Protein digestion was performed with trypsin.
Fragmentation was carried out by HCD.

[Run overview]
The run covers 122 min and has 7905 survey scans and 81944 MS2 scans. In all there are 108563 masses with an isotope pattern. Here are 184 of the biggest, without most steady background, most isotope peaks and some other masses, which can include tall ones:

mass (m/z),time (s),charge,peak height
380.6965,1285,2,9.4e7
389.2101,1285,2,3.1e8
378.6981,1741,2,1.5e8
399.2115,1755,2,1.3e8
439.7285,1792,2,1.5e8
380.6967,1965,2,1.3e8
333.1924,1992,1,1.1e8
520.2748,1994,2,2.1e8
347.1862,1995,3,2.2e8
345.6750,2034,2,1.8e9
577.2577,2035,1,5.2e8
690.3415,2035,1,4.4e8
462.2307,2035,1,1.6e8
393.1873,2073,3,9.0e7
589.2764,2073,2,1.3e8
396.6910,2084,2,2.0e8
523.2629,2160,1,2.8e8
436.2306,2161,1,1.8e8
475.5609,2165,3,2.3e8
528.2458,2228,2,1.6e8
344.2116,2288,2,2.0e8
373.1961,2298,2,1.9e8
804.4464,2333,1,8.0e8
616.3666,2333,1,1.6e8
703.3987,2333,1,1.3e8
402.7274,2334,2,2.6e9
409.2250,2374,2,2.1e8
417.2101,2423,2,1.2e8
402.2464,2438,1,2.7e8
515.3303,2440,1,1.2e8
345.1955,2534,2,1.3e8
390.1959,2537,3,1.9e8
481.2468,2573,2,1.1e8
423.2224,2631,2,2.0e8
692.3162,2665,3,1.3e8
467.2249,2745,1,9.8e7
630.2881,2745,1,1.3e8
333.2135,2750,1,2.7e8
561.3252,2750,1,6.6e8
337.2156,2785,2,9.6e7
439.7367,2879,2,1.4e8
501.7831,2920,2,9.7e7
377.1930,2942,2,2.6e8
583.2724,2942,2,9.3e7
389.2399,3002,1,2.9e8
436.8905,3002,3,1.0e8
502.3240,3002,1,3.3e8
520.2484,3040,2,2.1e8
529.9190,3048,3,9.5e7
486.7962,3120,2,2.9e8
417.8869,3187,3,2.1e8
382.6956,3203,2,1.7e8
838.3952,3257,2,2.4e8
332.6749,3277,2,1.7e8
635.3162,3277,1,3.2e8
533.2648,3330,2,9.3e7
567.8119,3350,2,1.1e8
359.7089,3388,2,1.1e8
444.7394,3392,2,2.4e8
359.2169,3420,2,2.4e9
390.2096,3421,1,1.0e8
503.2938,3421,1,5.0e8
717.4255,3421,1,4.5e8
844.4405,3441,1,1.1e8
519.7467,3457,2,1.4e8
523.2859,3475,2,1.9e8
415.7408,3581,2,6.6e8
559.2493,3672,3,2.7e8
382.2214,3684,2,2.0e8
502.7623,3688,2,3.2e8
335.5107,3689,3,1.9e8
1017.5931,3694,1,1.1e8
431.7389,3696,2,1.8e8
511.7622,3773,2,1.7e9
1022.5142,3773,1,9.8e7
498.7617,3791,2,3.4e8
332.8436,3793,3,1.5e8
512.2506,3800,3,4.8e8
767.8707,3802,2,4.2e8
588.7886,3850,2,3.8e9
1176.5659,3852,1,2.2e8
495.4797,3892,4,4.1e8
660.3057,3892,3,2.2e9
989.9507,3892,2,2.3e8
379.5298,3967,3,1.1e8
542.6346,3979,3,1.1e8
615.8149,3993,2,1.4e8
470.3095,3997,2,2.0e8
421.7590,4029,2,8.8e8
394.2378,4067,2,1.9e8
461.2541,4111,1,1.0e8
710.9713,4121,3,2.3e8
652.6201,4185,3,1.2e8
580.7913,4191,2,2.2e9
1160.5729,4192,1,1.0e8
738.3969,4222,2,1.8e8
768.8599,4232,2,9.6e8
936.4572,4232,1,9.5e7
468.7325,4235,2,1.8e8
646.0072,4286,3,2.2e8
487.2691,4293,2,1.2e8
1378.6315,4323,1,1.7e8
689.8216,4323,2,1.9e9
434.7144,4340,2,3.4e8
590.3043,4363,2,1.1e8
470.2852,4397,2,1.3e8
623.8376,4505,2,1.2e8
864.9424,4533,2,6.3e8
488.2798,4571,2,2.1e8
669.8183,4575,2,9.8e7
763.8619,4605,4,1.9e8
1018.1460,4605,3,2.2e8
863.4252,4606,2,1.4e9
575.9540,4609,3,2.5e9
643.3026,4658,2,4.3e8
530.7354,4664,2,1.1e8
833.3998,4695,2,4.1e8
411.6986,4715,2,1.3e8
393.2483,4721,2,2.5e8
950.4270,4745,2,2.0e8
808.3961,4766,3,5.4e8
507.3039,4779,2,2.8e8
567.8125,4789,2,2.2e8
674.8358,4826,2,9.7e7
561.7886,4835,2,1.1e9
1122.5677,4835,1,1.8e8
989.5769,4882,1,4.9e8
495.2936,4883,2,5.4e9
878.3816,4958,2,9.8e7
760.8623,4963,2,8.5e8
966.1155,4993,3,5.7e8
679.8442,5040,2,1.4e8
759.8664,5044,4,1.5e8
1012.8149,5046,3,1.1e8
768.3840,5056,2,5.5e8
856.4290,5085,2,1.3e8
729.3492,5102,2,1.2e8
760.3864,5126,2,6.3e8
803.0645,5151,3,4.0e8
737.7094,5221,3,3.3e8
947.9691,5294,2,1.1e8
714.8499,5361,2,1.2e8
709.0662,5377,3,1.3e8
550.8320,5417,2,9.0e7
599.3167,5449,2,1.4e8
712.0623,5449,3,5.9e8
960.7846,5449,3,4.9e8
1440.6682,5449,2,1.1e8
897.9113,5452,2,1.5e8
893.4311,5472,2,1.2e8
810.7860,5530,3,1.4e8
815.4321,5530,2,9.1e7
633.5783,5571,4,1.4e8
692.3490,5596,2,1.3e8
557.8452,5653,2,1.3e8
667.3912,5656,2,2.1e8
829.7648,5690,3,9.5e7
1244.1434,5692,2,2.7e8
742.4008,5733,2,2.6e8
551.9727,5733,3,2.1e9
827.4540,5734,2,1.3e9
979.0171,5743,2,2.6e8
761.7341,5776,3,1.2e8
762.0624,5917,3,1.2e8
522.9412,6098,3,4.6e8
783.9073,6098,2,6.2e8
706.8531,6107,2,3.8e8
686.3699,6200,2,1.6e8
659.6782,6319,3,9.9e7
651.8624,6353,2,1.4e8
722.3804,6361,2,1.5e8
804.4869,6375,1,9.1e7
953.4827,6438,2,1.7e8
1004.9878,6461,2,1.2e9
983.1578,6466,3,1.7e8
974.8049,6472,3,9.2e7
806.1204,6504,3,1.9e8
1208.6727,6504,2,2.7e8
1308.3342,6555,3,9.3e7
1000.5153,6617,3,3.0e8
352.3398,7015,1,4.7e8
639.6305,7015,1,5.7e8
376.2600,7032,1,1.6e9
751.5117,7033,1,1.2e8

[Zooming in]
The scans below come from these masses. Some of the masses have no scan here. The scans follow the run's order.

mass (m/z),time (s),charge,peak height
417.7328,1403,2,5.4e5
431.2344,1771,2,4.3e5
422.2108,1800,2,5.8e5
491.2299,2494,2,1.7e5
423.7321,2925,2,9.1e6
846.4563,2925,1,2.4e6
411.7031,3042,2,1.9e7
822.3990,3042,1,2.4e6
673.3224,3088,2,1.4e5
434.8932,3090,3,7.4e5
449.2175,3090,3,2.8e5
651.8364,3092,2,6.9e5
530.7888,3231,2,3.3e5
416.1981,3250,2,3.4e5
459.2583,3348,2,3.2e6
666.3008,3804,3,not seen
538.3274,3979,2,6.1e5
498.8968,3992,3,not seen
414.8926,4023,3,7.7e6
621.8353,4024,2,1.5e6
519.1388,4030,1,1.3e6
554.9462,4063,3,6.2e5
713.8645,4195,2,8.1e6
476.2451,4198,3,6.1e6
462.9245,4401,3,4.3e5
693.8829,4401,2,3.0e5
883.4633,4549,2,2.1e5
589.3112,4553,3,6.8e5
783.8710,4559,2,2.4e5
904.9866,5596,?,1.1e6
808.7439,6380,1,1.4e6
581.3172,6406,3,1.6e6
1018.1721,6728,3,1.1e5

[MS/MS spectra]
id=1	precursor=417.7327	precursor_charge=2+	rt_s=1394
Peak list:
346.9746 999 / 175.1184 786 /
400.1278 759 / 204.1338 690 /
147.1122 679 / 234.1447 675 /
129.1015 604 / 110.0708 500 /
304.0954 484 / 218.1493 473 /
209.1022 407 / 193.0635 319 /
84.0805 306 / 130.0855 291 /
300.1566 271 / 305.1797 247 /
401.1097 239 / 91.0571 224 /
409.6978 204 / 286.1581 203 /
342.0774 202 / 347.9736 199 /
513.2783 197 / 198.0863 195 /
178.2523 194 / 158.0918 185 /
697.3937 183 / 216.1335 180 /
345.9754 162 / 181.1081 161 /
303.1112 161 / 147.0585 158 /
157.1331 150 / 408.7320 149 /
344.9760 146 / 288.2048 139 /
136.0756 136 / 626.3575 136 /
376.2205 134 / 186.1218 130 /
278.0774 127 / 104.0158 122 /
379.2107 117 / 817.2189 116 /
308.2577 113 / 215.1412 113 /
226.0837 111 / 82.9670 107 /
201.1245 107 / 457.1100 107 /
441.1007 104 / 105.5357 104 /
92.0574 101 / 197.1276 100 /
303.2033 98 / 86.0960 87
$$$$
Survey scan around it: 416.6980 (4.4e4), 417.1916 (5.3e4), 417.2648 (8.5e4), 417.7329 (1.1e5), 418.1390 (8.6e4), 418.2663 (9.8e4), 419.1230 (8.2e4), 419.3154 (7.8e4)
Annotated peaks:
  147.1122 y1 +K
  218.1493 y2 +A
  376.2205 y4 +GT
  513.2783 y5 +H
  626.3575 y6 +L
  697.3937 y7 +A
  209.1022 b2 +HA
  129.1015 y1-18
  130.0855 y1-17
  201.1245 y2-17
  300.1566 b6-18^2
  181.1081 a2
  408.7320 precursor-18^2
  84.0805 imm K-17
  86.0960 imm L/I
  110.0708 imm H
Candidate: HALHGTAK
Confidence: 99%

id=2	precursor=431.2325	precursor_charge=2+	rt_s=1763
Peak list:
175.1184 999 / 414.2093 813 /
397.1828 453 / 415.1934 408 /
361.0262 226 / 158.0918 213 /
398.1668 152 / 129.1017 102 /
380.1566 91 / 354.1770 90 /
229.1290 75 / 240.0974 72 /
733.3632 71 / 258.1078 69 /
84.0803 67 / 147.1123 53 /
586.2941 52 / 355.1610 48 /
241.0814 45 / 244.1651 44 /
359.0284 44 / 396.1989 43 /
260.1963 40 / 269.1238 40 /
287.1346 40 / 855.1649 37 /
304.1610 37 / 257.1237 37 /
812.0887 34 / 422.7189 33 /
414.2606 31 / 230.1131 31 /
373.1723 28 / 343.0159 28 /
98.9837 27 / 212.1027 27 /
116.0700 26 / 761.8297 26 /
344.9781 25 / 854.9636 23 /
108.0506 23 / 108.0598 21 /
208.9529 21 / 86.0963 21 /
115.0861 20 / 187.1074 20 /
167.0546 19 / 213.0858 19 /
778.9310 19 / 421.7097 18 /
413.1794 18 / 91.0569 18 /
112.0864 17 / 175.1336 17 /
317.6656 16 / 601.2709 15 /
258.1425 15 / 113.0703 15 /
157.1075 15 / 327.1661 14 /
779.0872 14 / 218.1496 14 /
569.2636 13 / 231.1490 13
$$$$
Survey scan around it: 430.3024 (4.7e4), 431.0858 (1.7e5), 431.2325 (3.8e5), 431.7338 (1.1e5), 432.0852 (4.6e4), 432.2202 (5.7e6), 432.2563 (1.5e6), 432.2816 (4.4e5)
Annotated peaks:
  147.1123 y1 +K
  244.1651 y2 +P
  586.2941 y5 +NNN
  733.3632 y6 +F
  129.1017 y1-18
  569.2636 y5-17
  601.2709 b5-17
  422.7189 precursor-17^2
  84.0803 imm K-17
Candidate: KFNNNPK
Confidence: 90%

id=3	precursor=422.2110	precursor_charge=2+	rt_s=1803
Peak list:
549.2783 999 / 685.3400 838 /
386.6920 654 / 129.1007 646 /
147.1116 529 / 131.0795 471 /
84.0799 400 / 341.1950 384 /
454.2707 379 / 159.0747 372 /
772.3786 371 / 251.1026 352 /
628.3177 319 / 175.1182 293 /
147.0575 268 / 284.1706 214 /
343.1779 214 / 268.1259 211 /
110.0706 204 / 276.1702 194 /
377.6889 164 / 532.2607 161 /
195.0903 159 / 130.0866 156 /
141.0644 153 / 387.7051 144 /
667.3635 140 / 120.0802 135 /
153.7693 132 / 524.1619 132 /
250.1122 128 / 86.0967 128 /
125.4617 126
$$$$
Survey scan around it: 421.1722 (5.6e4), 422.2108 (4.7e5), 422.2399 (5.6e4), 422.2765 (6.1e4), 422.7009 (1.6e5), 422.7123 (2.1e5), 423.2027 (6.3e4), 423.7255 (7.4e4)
Annotated peaks:
  147.1116 y1 +K
  284.1706 y2 +H
  341.1950 y3 +G
  454.2707 y4 +L
  628.3177 y5 +C[+71.0371]
  685.3400 y6 +G
  343.1779 y6^2
  772.3786 y7 +S
  386.6920 y7^2
  159.0747 b2 +AS
  129.1007 y1-18
  130.0866 y1-17
  377.6889 y7-18^2
  141.0644 b2-18
  131.0795 a2
  84.0799 imm K-17
  86.0967 imm L/I
  110.0706 imm H
Candidate: ASGC[+71.0371]LGHK
Confidence: 90%

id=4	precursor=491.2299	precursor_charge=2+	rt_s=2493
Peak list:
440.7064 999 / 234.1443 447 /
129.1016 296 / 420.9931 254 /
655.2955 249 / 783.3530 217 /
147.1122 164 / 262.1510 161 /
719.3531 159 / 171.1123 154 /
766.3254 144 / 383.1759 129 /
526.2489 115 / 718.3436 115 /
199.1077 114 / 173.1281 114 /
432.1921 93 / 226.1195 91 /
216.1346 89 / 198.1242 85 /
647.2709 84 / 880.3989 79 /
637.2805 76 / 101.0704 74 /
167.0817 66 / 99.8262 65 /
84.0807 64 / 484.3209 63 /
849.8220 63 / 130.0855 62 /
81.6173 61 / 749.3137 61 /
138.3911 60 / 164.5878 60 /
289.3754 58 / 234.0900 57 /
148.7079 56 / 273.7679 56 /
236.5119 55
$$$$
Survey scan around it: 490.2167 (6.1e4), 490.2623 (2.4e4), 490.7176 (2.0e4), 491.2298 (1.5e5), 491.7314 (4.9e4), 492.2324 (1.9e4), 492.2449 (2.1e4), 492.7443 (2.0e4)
Annotated peaks:
  147.1122 y1 +K
  234.1443 y2 +S
  526.2489 y4 +YE
  655.2955 y5 +E
  783.3530 y6 +Q
  880.3989 y7 +P
  440.7064 y7^2
  199.1077 b2 +TP
  129.1016 y1-18
  130.0855 y1-17
  216.1346 y2-18
  637.2805 y5-18
  766.3254 y6-17
  383.1759 y6-18^2
  432.1921 y7-17^2
  171.1123 a2
  198.1242 PQ-28 internal
  226.1195 PQ internal
  647.2709 PQEYE internal
  84.0807 imm K-17
  101.0704 imm Q
Candidate: TPQEYESK
Confidence: 99%

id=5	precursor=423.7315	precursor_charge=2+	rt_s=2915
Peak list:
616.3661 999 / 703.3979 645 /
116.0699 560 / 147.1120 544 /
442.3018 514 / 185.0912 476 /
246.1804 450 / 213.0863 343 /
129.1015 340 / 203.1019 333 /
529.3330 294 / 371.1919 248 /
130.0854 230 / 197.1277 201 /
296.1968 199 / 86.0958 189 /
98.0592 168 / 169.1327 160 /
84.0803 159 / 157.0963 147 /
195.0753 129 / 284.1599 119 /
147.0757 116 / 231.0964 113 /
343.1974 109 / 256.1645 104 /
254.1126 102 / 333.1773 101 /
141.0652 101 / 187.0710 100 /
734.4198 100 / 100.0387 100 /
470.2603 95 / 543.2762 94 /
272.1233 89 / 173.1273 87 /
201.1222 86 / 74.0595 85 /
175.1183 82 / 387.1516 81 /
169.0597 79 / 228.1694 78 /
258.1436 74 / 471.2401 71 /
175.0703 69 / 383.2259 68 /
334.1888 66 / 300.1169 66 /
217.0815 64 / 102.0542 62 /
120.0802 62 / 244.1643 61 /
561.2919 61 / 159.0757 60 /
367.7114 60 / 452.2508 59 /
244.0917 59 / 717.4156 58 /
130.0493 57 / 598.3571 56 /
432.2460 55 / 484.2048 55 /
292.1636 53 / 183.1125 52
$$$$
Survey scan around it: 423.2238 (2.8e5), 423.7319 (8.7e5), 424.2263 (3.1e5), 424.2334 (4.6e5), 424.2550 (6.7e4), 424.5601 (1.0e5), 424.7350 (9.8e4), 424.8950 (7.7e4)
Annotated peaks:
  147.1120 y1 +K
  246.1804 y2 +V
  442.3018 y4 +PV
  529.3330 y5 +S
  616.3661 y6 +S
  703.3979 y7 +S
  231.0964 b2 +[Acetyl]-TS
  129.1015 y1-18
  130.0854 y1-17
  228.1694 y2-18
  256.1645 y5-18^2
  598.3571 y6-18
  343.1974 y7-18^2
  213.0863 b2-18
  300.1169 b3-18
  387.1516 b4-18
  484.2048 b5-18
  116.0699 a1
  203.1019 a2
  147.0757 SS-28 internal
  157.0963 SP-28 internal
  169.1327 PV-28 internal
  175.0703 SS internal
  185.0912 SP internal
  197.1277 PV internal
  254.1126 SSP-18 internal
  272.1233 SSP internal
  284.1599 SPV internal
  296.1968 PVV internal
  371.1919 SSPV internal
  383.2259 SPVV internal
  74.0595 imm T
  84.0803 imm K-17
Candidate: [Acetyl]-TSSSPVVK
Confidence: 85%
Other possibilities: something unlisted (confidence 15%)

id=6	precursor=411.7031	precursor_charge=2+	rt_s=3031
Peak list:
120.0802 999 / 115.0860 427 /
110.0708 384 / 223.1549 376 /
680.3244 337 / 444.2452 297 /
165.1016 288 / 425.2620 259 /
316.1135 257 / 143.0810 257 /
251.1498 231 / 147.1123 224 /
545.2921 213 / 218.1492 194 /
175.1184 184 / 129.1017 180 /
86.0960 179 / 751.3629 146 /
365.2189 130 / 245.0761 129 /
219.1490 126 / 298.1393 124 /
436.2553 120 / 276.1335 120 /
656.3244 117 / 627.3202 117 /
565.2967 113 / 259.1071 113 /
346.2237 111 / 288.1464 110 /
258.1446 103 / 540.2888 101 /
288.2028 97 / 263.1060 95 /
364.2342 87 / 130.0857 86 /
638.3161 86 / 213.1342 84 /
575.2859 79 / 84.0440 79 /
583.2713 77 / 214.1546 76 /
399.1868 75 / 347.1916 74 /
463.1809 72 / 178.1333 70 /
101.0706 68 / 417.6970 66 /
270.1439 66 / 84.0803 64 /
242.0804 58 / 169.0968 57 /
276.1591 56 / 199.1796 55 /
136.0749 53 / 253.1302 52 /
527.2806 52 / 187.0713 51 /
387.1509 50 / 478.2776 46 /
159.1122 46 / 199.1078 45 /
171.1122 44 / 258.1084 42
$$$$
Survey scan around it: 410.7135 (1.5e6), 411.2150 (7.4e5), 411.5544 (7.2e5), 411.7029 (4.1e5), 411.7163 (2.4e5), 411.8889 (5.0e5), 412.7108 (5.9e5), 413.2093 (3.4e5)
Annotated peaks:
  147.1123 y1 +K
  218.1492 y2 +A
  365.2189 y3 +F
  436.2553 y4 +A
  565.2967 y5 +E
  680.3244 y6 +D
  751.3629 y7 +A
  143.0810 b2 +AA
  258.1084 b3 +D
  387.1509 b4 +E
  129.1017 y1-18
  130.0857 y1-17
  115.0860 a2
  316.1135 ADE internal
  463.1809 DEAF internal
  84.0440 imm E-18
  84.0803 imm K-17
  120.0802 imm F
Candidate: AADEAFAK
Confidence: 99%

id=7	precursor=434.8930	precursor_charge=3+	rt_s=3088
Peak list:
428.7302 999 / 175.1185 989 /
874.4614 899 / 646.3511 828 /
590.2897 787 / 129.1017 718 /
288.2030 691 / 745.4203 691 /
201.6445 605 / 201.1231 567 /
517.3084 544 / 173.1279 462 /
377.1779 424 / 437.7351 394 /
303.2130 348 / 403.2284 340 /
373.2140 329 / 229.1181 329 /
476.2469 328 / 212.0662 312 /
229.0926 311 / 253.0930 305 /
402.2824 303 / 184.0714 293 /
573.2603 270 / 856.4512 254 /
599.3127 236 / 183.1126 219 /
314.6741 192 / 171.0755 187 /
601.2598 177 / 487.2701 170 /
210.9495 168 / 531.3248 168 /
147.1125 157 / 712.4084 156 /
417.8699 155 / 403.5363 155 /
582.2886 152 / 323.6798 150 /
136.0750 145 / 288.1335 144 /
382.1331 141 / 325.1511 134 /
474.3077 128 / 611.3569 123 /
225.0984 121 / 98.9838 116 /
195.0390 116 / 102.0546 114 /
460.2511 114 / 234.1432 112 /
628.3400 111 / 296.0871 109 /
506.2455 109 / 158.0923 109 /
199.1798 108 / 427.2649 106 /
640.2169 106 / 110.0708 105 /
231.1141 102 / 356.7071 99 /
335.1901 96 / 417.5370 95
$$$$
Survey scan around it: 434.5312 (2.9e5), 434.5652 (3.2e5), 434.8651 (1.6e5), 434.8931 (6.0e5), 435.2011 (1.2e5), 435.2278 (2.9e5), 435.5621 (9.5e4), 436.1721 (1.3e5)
Annotated peaks:
  175.1185 y1 +R
  303.2130 y2 +K
  402.2824 y3 +V
  201.6445 y3^2
  517.3084 y4 +D
  646.3511 y5 +E
  323.6798 y5^2
  745.4203 y6 +V
  373.2140 y6^2
  874.4614 y7 +E
  437.7351 y7^2
  487.2701 y8^2 +V
  229.0926 b2 +NN
  158.0923 y1-17
  628.3400 y5-18
  314.6741 y5-18^2
  856.4512 y7-18
  428.7302 y7-18^2
  212.0662 b2-17
  173.1279 TV-28 internal
  183.1126 TV-18 internal
  201.1231 TV internal
  229.1181 VE internal
  102.0546 imm E
Candidate: NNTVEVEDVKR
Confidence: 99%

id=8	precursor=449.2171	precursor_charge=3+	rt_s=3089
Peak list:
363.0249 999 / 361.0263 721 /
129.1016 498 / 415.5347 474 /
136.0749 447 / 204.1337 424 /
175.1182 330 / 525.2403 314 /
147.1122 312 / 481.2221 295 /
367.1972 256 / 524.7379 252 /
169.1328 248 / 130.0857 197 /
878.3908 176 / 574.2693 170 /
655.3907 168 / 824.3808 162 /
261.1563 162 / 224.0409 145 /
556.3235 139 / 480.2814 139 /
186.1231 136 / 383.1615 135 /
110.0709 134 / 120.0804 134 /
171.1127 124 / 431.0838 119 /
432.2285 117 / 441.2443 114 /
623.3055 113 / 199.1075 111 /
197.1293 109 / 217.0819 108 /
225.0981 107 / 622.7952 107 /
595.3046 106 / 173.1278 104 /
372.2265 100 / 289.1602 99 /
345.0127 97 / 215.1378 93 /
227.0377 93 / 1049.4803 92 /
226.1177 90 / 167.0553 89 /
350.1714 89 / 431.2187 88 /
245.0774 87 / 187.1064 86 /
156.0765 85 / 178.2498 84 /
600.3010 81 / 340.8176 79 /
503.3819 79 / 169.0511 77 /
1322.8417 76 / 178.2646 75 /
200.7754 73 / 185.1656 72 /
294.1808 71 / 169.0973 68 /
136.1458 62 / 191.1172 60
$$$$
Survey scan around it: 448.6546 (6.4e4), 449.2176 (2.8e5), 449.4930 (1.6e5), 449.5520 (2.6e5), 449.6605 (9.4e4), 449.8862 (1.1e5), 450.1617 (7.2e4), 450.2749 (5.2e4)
Annotated peaks:
  147.1122 y1 +K
  204.1337 y2 +G
  367.1972 y3 +Y
  480.2814 y4 +L
  595.3046 y5 +D
  824.3808 y7 +ND
  481.2221 y8^2 +H
  524.7379 y9^2 +S
  574.2693 y10^2 +V
  622.7952 y11^2 +P
  415.5347 y11^3
  199.1075 b2 +TP
  129.1016 y1-18
  130.0857 y1-17
  186.1231 y2-18
  187.1064 y2-17
  350.1714 y3-17
  171.1127 a2
  110.0709 imm H
  136.0749 imm Y
  525.2403 y9^2 M+1
Candidate: TPVSHNDDLYGK
Confidence: 99%

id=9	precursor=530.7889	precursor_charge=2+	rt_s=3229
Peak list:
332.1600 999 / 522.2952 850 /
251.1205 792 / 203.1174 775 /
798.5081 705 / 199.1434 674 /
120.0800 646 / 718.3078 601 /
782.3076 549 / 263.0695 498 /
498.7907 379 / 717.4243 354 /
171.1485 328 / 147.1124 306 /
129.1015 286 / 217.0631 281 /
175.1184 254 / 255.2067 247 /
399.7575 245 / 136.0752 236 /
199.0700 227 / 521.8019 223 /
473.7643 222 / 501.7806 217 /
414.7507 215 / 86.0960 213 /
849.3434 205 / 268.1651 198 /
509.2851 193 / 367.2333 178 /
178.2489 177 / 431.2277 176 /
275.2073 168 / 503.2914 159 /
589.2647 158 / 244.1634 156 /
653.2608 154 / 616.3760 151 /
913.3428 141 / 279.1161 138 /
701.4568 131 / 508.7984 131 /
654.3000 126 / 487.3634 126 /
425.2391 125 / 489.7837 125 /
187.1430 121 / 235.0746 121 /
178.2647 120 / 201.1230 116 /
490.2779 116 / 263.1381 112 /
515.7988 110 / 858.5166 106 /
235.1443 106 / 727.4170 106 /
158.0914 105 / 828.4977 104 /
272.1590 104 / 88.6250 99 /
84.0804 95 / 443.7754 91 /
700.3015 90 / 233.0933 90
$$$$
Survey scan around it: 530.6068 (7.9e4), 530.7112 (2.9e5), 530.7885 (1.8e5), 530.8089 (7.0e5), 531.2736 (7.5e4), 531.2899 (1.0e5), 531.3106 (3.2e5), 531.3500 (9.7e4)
Annotated peaks:
  147.1124 y1 +K
  275.2073 y2 +K
  487.3634 y4 +LV
  701.4568 y6 +DV
  798.5081 y7 +P
  399.7575 y7^2
  263.0695 b2 +M[Oxidation]D
  129.1015 y1-18
  199.0700 b2-64
  235.0746 a2
  498.7907 precursor-64^2
  84.0804 imm K-17
  86.0960 imm L/I
Candidate: M[Oxidation]DPDVLVKK
Confidence: 98%

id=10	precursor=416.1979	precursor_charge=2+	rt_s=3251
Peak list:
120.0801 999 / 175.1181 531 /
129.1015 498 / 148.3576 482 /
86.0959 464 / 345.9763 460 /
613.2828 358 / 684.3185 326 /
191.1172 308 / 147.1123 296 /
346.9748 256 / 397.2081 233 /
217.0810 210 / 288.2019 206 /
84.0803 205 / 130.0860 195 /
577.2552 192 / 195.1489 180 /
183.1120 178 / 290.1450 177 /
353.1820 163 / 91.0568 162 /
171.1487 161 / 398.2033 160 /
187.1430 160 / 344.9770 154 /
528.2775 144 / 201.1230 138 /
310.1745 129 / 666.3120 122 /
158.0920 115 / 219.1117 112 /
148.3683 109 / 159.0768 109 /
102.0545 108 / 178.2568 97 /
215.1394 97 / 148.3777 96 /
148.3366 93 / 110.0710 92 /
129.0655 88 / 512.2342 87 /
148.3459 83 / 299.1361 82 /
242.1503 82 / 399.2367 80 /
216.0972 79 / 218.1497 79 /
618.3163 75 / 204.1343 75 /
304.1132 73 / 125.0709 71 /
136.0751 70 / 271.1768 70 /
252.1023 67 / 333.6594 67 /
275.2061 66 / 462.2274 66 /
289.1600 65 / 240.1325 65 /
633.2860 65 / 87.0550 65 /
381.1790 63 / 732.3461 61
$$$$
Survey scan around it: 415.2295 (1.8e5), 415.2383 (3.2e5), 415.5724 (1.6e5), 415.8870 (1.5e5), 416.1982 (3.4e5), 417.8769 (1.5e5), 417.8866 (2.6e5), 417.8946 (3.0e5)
Annotated peaks:
  147.1123 y1 +K
  310.1745 y2 +Y
  397.2081 y3 +S
  512.2342 y4 +D
  613.2828 y5 +T
  684.3185 y6 +A
  219.1117 b2 +FA
  129.1015 y1-18
  130.0860 y1-17
  666.3120 y6-18
  333.6594 y6-18^2
  191.1172 a2
  304.1132 TDS internal
  84.0803 imm K-17
  120.0801 imm F
  136.0751 imm Y
Candidate: FATDSYK
Confidence: 99%

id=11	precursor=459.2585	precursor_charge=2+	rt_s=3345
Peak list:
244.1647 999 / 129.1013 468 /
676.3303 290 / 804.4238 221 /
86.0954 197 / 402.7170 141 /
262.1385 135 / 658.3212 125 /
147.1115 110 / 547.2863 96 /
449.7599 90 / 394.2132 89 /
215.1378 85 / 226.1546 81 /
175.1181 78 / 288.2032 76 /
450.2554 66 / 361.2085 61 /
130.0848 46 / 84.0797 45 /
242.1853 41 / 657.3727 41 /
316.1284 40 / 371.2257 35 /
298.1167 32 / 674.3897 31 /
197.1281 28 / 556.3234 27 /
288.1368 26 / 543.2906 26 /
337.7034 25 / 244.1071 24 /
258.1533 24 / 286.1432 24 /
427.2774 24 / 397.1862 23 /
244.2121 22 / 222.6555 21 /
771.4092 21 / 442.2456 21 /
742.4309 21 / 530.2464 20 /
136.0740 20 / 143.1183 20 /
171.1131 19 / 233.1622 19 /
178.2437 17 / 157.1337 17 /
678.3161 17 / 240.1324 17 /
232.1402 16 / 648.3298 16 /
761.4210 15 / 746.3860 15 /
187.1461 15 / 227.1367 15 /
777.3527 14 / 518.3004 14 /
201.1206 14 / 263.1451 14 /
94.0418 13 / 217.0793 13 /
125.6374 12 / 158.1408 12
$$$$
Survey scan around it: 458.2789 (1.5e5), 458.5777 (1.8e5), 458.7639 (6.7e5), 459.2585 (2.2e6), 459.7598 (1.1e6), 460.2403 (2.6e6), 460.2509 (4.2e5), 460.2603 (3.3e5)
Annotated peaks:
  147.1115 y1 +K
  262.1385 y2 +D
  361.2085 y3 +V
  547.2863 y4 +W
  676.3303 y5 +E
  804.4238 y6 +K
  402.7170 y6^2
  242.1853 b2 +IK
  371.2257 b3 +E
  771.4092 b6 +WVD
  129.1013 y1-18
  130.0848 y1-17
  658.3212 y5-18
  450.2554 precursor-18^2
  543.2906 KEWV internal
  84.0797 imm K-17
  86.0954 imm L/I
Candidate: IKEWVDK
Confidence: 99%

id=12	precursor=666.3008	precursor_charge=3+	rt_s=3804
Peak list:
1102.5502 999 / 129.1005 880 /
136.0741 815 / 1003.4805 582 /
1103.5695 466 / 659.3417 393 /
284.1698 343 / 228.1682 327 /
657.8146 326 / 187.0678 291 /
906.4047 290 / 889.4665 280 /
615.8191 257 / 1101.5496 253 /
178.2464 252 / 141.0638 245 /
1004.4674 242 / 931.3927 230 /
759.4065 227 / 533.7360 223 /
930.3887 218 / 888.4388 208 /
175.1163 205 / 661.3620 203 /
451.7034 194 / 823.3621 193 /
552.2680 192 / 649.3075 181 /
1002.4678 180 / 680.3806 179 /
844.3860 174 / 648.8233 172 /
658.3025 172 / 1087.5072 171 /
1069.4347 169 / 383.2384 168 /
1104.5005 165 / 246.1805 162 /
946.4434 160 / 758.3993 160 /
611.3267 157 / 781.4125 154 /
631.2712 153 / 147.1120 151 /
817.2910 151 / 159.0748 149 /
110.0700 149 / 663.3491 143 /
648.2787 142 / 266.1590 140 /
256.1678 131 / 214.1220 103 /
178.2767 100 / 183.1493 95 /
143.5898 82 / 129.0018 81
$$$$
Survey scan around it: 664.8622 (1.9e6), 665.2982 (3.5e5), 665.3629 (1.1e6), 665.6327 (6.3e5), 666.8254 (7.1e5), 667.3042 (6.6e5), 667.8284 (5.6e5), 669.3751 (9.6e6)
Annotated peaks: none
Candidate: no peptide assigned

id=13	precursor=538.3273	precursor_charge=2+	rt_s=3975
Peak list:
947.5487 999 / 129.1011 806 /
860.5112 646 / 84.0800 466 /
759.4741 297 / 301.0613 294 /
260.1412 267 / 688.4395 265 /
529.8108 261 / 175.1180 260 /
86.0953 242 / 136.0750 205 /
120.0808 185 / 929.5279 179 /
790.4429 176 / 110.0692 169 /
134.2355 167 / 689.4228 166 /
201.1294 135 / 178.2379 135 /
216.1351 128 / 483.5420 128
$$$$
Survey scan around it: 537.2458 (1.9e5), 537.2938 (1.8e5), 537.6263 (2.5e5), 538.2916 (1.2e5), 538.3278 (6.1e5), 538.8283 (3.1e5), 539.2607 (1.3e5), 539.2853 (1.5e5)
Annotated peaks:
  175.1180 y1 +R
  688.4395 y6
  759.4741 y7 +A
  860.5112 y8 +T
  947.5487 y9 +S
  216.1351 b2 +KS
  929.5279 y9-18
  529.8108 precursor-17^2
  84.0800 imm K-17
  86.0953 imm L/I
Candidate: KSTASSLLLR
Confidence: 95%

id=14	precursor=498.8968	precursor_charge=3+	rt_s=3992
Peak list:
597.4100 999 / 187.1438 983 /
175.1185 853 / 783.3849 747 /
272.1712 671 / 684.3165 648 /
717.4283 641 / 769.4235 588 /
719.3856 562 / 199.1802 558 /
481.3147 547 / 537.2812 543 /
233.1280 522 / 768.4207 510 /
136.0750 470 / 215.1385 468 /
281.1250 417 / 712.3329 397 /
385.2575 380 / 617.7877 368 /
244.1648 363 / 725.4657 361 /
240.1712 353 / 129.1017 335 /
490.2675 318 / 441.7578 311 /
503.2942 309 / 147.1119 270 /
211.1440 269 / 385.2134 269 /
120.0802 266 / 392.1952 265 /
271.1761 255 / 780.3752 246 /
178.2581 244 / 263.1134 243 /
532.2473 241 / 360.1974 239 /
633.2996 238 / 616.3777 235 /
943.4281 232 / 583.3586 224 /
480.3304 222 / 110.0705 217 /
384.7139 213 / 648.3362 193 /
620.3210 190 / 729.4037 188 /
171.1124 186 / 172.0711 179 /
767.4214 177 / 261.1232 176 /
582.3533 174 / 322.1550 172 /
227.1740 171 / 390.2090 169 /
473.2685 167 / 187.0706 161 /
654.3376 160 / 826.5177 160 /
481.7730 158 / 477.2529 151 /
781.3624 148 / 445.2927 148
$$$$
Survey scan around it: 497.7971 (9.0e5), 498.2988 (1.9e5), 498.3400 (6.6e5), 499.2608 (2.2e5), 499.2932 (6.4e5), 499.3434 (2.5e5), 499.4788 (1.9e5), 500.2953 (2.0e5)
Annotated peaks:
  175.1185 y1 +R
  360.1974 y4 +GAG
  532.2473 y6 +GD
  633.2996 y7 +T
  780.3752 y8 +F
  943.4281 y9 +Y
  617.7877 y12^2 +PGH
  261.1232 b2 +PY
  233.1280 a2
  110.0705 imm H
  120.0802 imm F
  136.0750 imm Y
Candidate: PYPGHYFTGDGAGR
Confidence: 95%

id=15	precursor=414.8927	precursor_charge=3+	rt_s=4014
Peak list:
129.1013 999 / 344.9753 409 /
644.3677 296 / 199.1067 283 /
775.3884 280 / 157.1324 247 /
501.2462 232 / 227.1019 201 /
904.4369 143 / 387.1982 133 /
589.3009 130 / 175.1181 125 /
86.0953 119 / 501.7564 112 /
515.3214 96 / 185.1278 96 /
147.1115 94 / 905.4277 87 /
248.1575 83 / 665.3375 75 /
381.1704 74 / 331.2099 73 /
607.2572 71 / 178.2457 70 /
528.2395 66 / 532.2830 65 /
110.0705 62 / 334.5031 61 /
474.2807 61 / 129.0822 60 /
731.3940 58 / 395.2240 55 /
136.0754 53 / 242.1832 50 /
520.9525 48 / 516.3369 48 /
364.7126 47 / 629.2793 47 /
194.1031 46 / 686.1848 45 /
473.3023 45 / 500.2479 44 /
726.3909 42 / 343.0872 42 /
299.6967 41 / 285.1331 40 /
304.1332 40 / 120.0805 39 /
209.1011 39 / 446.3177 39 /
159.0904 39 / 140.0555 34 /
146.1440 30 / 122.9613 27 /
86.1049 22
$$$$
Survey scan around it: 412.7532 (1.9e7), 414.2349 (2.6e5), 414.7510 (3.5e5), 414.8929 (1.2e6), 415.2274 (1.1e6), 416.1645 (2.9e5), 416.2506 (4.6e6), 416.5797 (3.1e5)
Annotated peaks:
  147.1115 y1 +K
  248.1575 y2 +T
  395.2240 y3 +F
  532.2830 y4 +H
  589.3009 y5 +G
  775.3884 y6 +W
  904.4369 y7 +E
  501.2462 y8^2 +P
  242.1832 b2 +LK
  129.1013 y1-18
  607.2572 PEWGH internal
  86.0953 imm L/I
  110.0705 imm H
  120.0805 imm F
  159.0904 imm W
Candidate: LKPEWGHFTK
Confidence: 99%

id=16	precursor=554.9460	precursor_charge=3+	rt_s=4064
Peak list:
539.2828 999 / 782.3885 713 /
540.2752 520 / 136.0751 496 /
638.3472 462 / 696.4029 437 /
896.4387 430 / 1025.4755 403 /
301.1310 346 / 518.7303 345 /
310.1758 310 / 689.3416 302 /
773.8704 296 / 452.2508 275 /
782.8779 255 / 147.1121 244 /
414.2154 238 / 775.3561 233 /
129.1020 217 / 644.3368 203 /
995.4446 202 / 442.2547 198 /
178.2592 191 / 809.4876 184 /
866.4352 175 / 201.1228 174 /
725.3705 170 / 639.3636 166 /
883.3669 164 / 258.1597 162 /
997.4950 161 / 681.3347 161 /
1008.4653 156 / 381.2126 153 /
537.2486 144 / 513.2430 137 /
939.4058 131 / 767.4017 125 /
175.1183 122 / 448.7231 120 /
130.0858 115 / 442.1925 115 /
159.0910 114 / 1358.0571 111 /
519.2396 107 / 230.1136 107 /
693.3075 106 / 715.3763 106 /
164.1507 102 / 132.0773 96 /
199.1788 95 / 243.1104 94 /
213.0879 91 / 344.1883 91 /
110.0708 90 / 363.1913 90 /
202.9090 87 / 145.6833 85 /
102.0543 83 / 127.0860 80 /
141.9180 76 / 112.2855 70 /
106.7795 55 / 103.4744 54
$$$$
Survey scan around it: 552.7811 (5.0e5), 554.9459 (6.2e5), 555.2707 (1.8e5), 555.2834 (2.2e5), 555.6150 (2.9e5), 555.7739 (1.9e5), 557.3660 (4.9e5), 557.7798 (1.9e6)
Annotated peaks:
  147.1121 y1 +K
  310.1758 y2 +Y
  381.2126 y3 +A
  452.2508 y4 +A
  539.2828 y5 +S
  638.3472 y6 +V
  767.4017 y7 +E
  689.3416 y13^2
  442.2547 b3 +VWR
  725.3705 b6 +PAD
  363.1913 b6^2
  782.3885 b7 +G
  896.4387 b8 +N
  448.7231 b8^2
  1025.4755 b9 +E
  513.2430 b9^2
  129.1020 y1-18
  130.0858 y1-17
  518.7303 y10-17^2
  773.8704 y14-17^2
  1008.4653 b9-17
  258.1597 a2
  230.1136 SAA internal
  102.0543 imm E
  136.0751 imm Y
  159.0910 imm W
Candidate: VWRPADGNEVSAAYK
Confidence: 99%

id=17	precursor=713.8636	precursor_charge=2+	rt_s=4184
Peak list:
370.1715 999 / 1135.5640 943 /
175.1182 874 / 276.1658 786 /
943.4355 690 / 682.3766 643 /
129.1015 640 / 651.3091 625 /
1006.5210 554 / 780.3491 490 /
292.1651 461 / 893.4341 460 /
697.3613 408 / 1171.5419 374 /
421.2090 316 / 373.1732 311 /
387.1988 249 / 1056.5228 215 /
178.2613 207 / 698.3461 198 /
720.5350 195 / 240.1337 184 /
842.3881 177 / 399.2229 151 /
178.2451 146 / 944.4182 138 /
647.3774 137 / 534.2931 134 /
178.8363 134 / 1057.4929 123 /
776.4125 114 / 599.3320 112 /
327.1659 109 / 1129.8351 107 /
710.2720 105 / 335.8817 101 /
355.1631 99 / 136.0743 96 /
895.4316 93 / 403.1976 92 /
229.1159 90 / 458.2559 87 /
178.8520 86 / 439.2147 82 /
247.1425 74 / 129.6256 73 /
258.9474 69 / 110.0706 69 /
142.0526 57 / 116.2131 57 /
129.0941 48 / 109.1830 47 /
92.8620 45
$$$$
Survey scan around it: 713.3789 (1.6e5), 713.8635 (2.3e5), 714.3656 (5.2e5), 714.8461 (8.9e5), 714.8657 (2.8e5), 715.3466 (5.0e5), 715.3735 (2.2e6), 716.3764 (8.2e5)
Annotated peaks:
  175.1182 y1 +R
  276.1658 y2 +T
  651.3091 y5 +PYD
  780.3491 y6 +E
  893.4341 y7 +I
  1006.5210 y8 +L
  1135.5640 y9 +E
  292.1651 b2 +YK
  421.2090 b3 +E
  534.2931 b4 +L
  647.3774 b5 +I
  776.4125 b6 +E
  403.1976 b3-18
  136.0743 imm Y
Candidate: YKELIEPYDTR
Confidence: 99%

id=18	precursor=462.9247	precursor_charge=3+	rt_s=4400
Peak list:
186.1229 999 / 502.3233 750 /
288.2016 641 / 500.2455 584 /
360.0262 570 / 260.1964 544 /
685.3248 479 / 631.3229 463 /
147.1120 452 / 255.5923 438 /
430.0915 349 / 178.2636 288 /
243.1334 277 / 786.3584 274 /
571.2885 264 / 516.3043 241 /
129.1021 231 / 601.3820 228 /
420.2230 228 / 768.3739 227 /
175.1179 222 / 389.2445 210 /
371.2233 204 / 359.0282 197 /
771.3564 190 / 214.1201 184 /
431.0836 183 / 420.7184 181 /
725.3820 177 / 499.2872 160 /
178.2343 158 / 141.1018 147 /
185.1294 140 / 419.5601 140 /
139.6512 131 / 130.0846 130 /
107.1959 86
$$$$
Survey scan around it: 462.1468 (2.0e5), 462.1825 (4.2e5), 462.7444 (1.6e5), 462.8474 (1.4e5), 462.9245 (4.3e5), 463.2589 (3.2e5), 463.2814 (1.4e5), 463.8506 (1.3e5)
Annotated peaks:
  147.1120 y1 +K
  260.1964 y2 +L
  389.2445 y3 +E
  502.3233 y4 +L
  601.3820 y5 +V
  500.2455 b4
  571.2885 b5 +A
  685.3248 b6 +N
  786.3584 b7 +T
  129.1021 y1-18
  130.0846 y1-17
  371.2233 y3-18
  768.3739 b7-18
Candidate: IRDDANTVLELK
Confidence: 99%

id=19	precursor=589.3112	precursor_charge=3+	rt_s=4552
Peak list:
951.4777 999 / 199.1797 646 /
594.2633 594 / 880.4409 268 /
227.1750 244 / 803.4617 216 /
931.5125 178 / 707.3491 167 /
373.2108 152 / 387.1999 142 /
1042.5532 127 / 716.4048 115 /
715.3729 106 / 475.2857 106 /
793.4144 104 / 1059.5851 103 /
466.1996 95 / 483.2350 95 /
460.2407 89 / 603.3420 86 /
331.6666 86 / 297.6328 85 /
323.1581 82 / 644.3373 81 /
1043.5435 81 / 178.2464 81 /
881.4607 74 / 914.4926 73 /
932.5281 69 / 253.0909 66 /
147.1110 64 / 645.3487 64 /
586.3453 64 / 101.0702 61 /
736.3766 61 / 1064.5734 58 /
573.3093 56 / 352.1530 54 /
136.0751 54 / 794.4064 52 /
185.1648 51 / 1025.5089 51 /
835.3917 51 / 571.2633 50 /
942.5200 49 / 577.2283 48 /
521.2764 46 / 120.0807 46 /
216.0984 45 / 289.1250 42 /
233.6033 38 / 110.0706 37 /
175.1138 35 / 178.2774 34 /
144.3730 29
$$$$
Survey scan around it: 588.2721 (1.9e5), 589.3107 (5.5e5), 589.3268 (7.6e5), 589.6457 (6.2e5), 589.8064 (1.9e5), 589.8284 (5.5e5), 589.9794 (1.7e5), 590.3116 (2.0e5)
Annotated peaks:
  147.1110 y1 +K
  475.2857 y4 +SIQ
  603.3420 y5 +Q
  803.4617 y7 +SL
  931.5125 y8 +Q
  1059.5851 y9 +Q
  253.0909 b2 +HD
  352.1530 b3 +V
  466.1996 b4 +N
  233.6033 b4^2
  594.2633 b5 +Q
  297.6328 b5^2
  707.3491 b6 +I
  835.3917 b7 +Q
  914.4926 y8-17
  1042.5532 y9-17
  521.2764 y9-18^2
  577.2283 b5-17
  289.1250 b5-17^2
  101.0702 imm Q
  110.0706 imm H
Candidate: HDVNQIQQSLQSIQK
Confidence: 99%

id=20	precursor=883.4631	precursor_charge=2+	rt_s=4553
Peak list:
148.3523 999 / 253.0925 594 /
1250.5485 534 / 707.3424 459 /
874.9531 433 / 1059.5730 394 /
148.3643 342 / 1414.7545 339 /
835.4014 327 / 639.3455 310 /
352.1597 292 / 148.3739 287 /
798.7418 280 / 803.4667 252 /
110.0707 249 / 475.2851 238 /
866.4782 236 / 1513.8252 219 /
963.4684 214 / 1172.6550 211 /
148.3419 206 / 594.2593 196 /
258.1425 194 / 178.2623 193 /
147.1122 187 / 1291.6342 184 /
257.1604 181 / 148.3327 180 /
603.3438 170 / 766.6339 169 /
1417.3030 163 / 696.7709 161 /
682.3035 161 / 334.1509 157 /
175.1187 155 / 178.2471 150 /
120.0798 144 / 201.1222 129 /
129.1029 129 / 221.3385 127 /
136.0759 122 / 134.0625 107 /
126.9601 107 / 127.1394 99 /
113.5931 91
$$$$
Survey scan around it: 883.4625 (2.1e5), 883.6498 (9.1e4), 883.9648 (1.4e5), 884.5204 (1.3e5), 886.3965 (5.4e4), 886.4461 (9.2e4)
The same neutral mass as scan 19, at another charge and at about the same time. Recurring here: that scan's b3, b5, b6, b7, y1, y4, y5 and y9.
Annotated peaks:
  147.1122 y1 +K
  475.2851 y4 +SIQ
  603.3438 y5 +Q
  1059.5730 y9
  1172.6550 y10 +I
  1414.7545 y12 +NQ
  1513.8252 y13 +V
  253.0925 b2 +HD
  352.1597 b3 +V
  594.2593 b5 +NQ
  707.3424 b6 +I
  835.4014 b7 +Q
  963.4684 b8 +Q
  1291.6342 b11 +SLQ
  129.1029 y1-18
  257.1604 y2-18
  258.1425 y2-17
  334.1509 b3-18
  874.9531 precursor-17^2
  201.1222 SL internal
  110.0707 imm H
Candidate: HDVNQIQQSLQSIQK
Confidence: 99%

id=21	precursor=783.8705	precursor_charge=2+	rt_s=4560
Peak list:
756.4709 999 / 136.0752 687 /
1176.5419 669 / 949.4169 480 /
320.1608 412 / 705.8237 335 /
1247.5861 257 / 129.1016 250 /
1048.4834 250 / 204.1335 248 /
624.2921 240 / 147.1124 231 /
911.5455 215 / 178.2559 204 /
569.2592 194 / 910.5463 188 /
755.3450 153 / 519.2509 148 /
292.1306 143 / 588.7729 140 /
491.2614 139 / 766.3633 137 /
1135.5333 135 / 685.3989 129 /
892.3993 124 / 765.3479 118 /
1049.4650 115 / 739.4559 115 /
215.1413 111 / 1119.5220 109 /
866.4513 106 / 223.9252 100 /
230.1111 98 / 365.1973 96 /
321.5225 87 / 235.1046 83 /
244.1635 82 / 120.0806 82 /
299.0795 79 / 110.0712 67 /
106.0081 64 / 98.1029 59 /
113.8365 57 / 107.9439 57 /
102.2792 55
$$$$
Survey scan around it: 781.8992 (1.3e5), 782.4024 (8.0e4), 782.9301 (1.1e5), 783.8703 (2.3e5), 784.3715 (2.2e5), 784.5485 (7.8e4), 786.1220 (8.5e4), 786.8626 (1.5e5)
Annotated peaks:
  147.1124 y1 +K
  204.1335 y2 +G
  569.2592 y5 +SYD
  755.3450 y6 +W
  892.3993 y7 +H
  949.4169 y8 +G
  1048.4834 y9 +V
  1119.5220 y10 +A
  1176.5419 y11 +G
  588.7729 y11^2
  1247.5861 y12 +A
  624.2921 y12^2
  705.8237 y13^2 +Y
  320.1608 b3 +GVY
  519.2509 b6 +AGA
  129.1016 a2
  491.2614 a6
  292.1306 YAG internal
  110.0712 imm H
  136.0752 imm Y
Candidate: GVYAGAVGHWSYDGK
Confidence: 99%

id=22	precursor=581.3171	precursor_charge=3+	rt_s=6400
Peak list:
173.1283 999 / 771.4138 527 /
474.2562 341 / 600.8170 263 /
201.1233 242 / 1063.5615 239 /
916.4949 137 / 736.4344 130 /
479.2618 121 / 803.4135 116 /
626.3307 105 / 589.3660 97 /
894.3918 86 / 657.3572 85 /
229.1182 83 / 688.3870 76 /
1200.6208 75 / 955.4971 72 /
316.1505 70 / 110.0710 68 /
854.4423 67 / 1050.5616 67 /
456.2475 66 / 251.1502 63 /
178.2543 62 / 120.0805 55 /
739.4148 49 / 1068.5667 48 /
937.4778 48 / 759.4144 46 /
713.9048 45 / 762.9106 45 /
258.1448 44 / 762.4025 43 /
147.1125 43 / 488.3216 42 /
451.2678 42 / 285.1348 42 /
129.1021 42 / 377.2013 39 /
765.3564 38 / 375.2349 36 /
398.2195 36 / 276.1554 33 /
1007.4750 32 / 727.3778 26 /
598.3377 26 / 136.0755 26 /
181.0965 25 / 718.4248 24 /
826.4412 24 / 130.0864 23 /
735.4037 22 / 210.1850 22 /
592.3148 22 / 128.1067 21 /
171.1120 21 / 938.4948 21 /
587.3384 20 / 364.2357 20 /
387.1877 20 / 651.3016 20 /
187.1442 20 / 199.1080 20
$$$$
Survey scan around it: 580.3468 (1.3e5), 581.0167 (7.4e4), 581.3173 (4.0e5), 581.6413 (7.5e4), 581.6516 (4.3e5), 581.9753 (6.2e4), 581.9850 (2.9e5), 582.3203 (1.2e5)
Annotated peaks:
  147.1125 y1 +K
  276.1554 y2 +E
  377.2013 y3 +T
  474.2562 y4 +P
  587.3384 y5 +L
  688.3870 y6 +T
  803.4135 y7 +D
  916.4949 y8 +I
  1063.5615 y9 +F
  1200.6208 y10 +H
  600.8170 y10^2
  657.3572 y11^2 +L
  713.9048 y12^2 +I
  771.4138 y13^2 +D
  201.1233 b2 +SI
  316.1505 b3 +D
  826.4412 b7
  129.1021 y1-18
  130.0864 y1-17
  258.1448 y2-18
  456.2475 y4-18
  229.1182 y4-17^2
  762.4025 y13-18^2
  173.1283 a2
  171.1120 PT-28 internal
  181.0965 PT-18 internal
  199.1080 PT internal
  251.1502 LH internal
  285.1348 HF internal
  364.2357 ILH internal
  398.2195 LHF internal
  479.2618 DILH internal
  110.0710 imm H
  120.0805 imm F
  762.9106 y13-18^2 M+1
Candidate: SIDILHFIDTLPTEK
Confidence: 99%

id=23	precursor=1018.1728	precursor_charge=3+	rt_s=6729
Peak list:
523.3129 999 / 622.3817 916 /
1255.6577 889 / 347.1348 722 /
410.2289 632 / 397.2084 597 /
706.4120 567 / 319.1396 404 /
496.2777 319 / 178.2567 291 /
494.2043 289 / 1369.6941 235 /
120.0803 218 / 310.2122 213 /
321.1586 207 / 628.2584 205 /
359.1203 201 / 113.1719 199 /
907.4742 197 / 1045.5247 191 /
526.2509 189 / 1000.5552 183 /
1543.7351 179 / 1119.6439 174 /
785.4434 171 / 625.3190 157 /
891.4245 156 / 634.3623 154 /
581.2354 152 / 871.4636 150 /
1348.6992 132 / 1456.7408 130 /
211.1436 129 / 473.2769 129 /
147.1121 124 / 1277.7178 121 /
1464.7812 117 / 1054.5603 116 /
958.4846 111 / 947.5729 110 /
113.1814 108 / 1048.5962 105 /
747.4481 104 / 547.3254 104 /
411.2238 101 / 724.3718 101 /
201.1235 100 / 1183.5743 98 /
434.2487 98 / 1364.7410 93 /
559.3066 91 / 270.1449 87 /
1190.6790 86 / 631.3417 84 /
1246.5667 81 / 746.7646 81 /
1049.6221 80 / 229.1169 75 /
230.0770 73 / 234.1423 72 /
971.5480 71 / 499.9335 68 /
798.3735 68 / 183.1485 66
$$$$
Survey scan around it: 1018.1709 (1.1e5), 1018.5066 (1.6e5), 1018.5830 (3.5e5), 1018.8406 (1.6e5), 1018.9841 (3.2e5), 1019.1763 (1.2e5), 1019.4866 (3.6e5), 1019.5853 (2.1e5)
Annotated peaks:
  147.1121 y1 +K
  321.1586 y2 +C[+71.0371]
  434.2487 y3 +L
  547.3254 y4 +L
  634.3623 y5 +S
  747.4481 y6 +L
  947.5729 y8 +SL
  1048.5962 y9 +T
  1119.6439 y10 +A
  1190.6790 y11 +A
  1277.7178 y12 +S
  1364.7410 y13 +S
  230.0770 b3 +DGG
  359.1203 b4 +E
  628.2584 b7 +PAT
Candidate: DGGEPATPEDIYLTTGASSAATSLLSLLC[+71.0371]K
Confidence: 90%

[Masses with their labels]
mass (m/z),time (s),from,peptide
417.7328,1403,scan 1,HALHGTAK
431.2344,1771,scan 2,KFNNNPK
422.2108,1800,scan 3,ASGC[+71.0371]LGHK
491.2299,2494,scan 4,TPQEYESK
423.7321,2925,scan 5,[Acetyl]-TSSSPVVK
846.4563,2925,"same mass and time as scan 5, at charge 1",[Acetyl]-TSSSPVVK
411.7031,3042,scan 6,AADEAFAK
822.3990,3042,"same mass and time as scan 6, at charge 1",AADEAFAK
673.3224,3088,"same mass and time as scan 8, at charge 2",TPVSHNDDLYGK
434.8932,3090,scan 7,NNTVEVEDVKR
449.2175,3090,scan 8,TPVSHNDDLYGK
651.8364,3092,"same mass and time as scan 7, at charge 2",NNTVEVEDVKR
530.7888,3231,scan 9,M[Oxidation]DPDVLVKK
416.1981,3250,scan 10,FATDSYK
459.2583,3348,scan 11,IKEWVDK
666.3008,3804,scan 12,unassigned
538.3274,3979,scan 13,KSTASSLLLR
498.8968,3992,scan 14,PYPGHYFTGDGAGR
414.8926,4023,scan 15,LKPEWGHFTK
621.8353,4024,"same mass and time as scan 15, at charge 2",LKPEWGHFTK
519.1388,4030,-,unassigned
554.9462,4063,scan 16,VWRPADGNEVSAAYK
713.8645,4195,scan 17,YKELIEPYDTR
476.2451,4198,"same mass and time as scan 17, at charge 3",YKELIEPYDTR
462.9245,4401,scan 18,IRDDANTVLELK
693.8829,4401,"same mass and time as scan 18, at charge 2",IRDDANTVLELK
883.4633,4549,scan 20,HDVNQIQQSLQSIQK
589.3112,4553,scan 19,HDVNQIQQSLQSIQK
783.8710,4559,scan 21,GVYAGAVGHWSYDGK
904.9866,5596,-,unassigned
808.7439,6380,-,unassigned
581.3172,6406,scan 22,SIDILHFIDTLPTEK
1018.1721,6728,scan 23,DGGEPATPEDIYLTTGASSAATSLLSLLC[+71.0371]K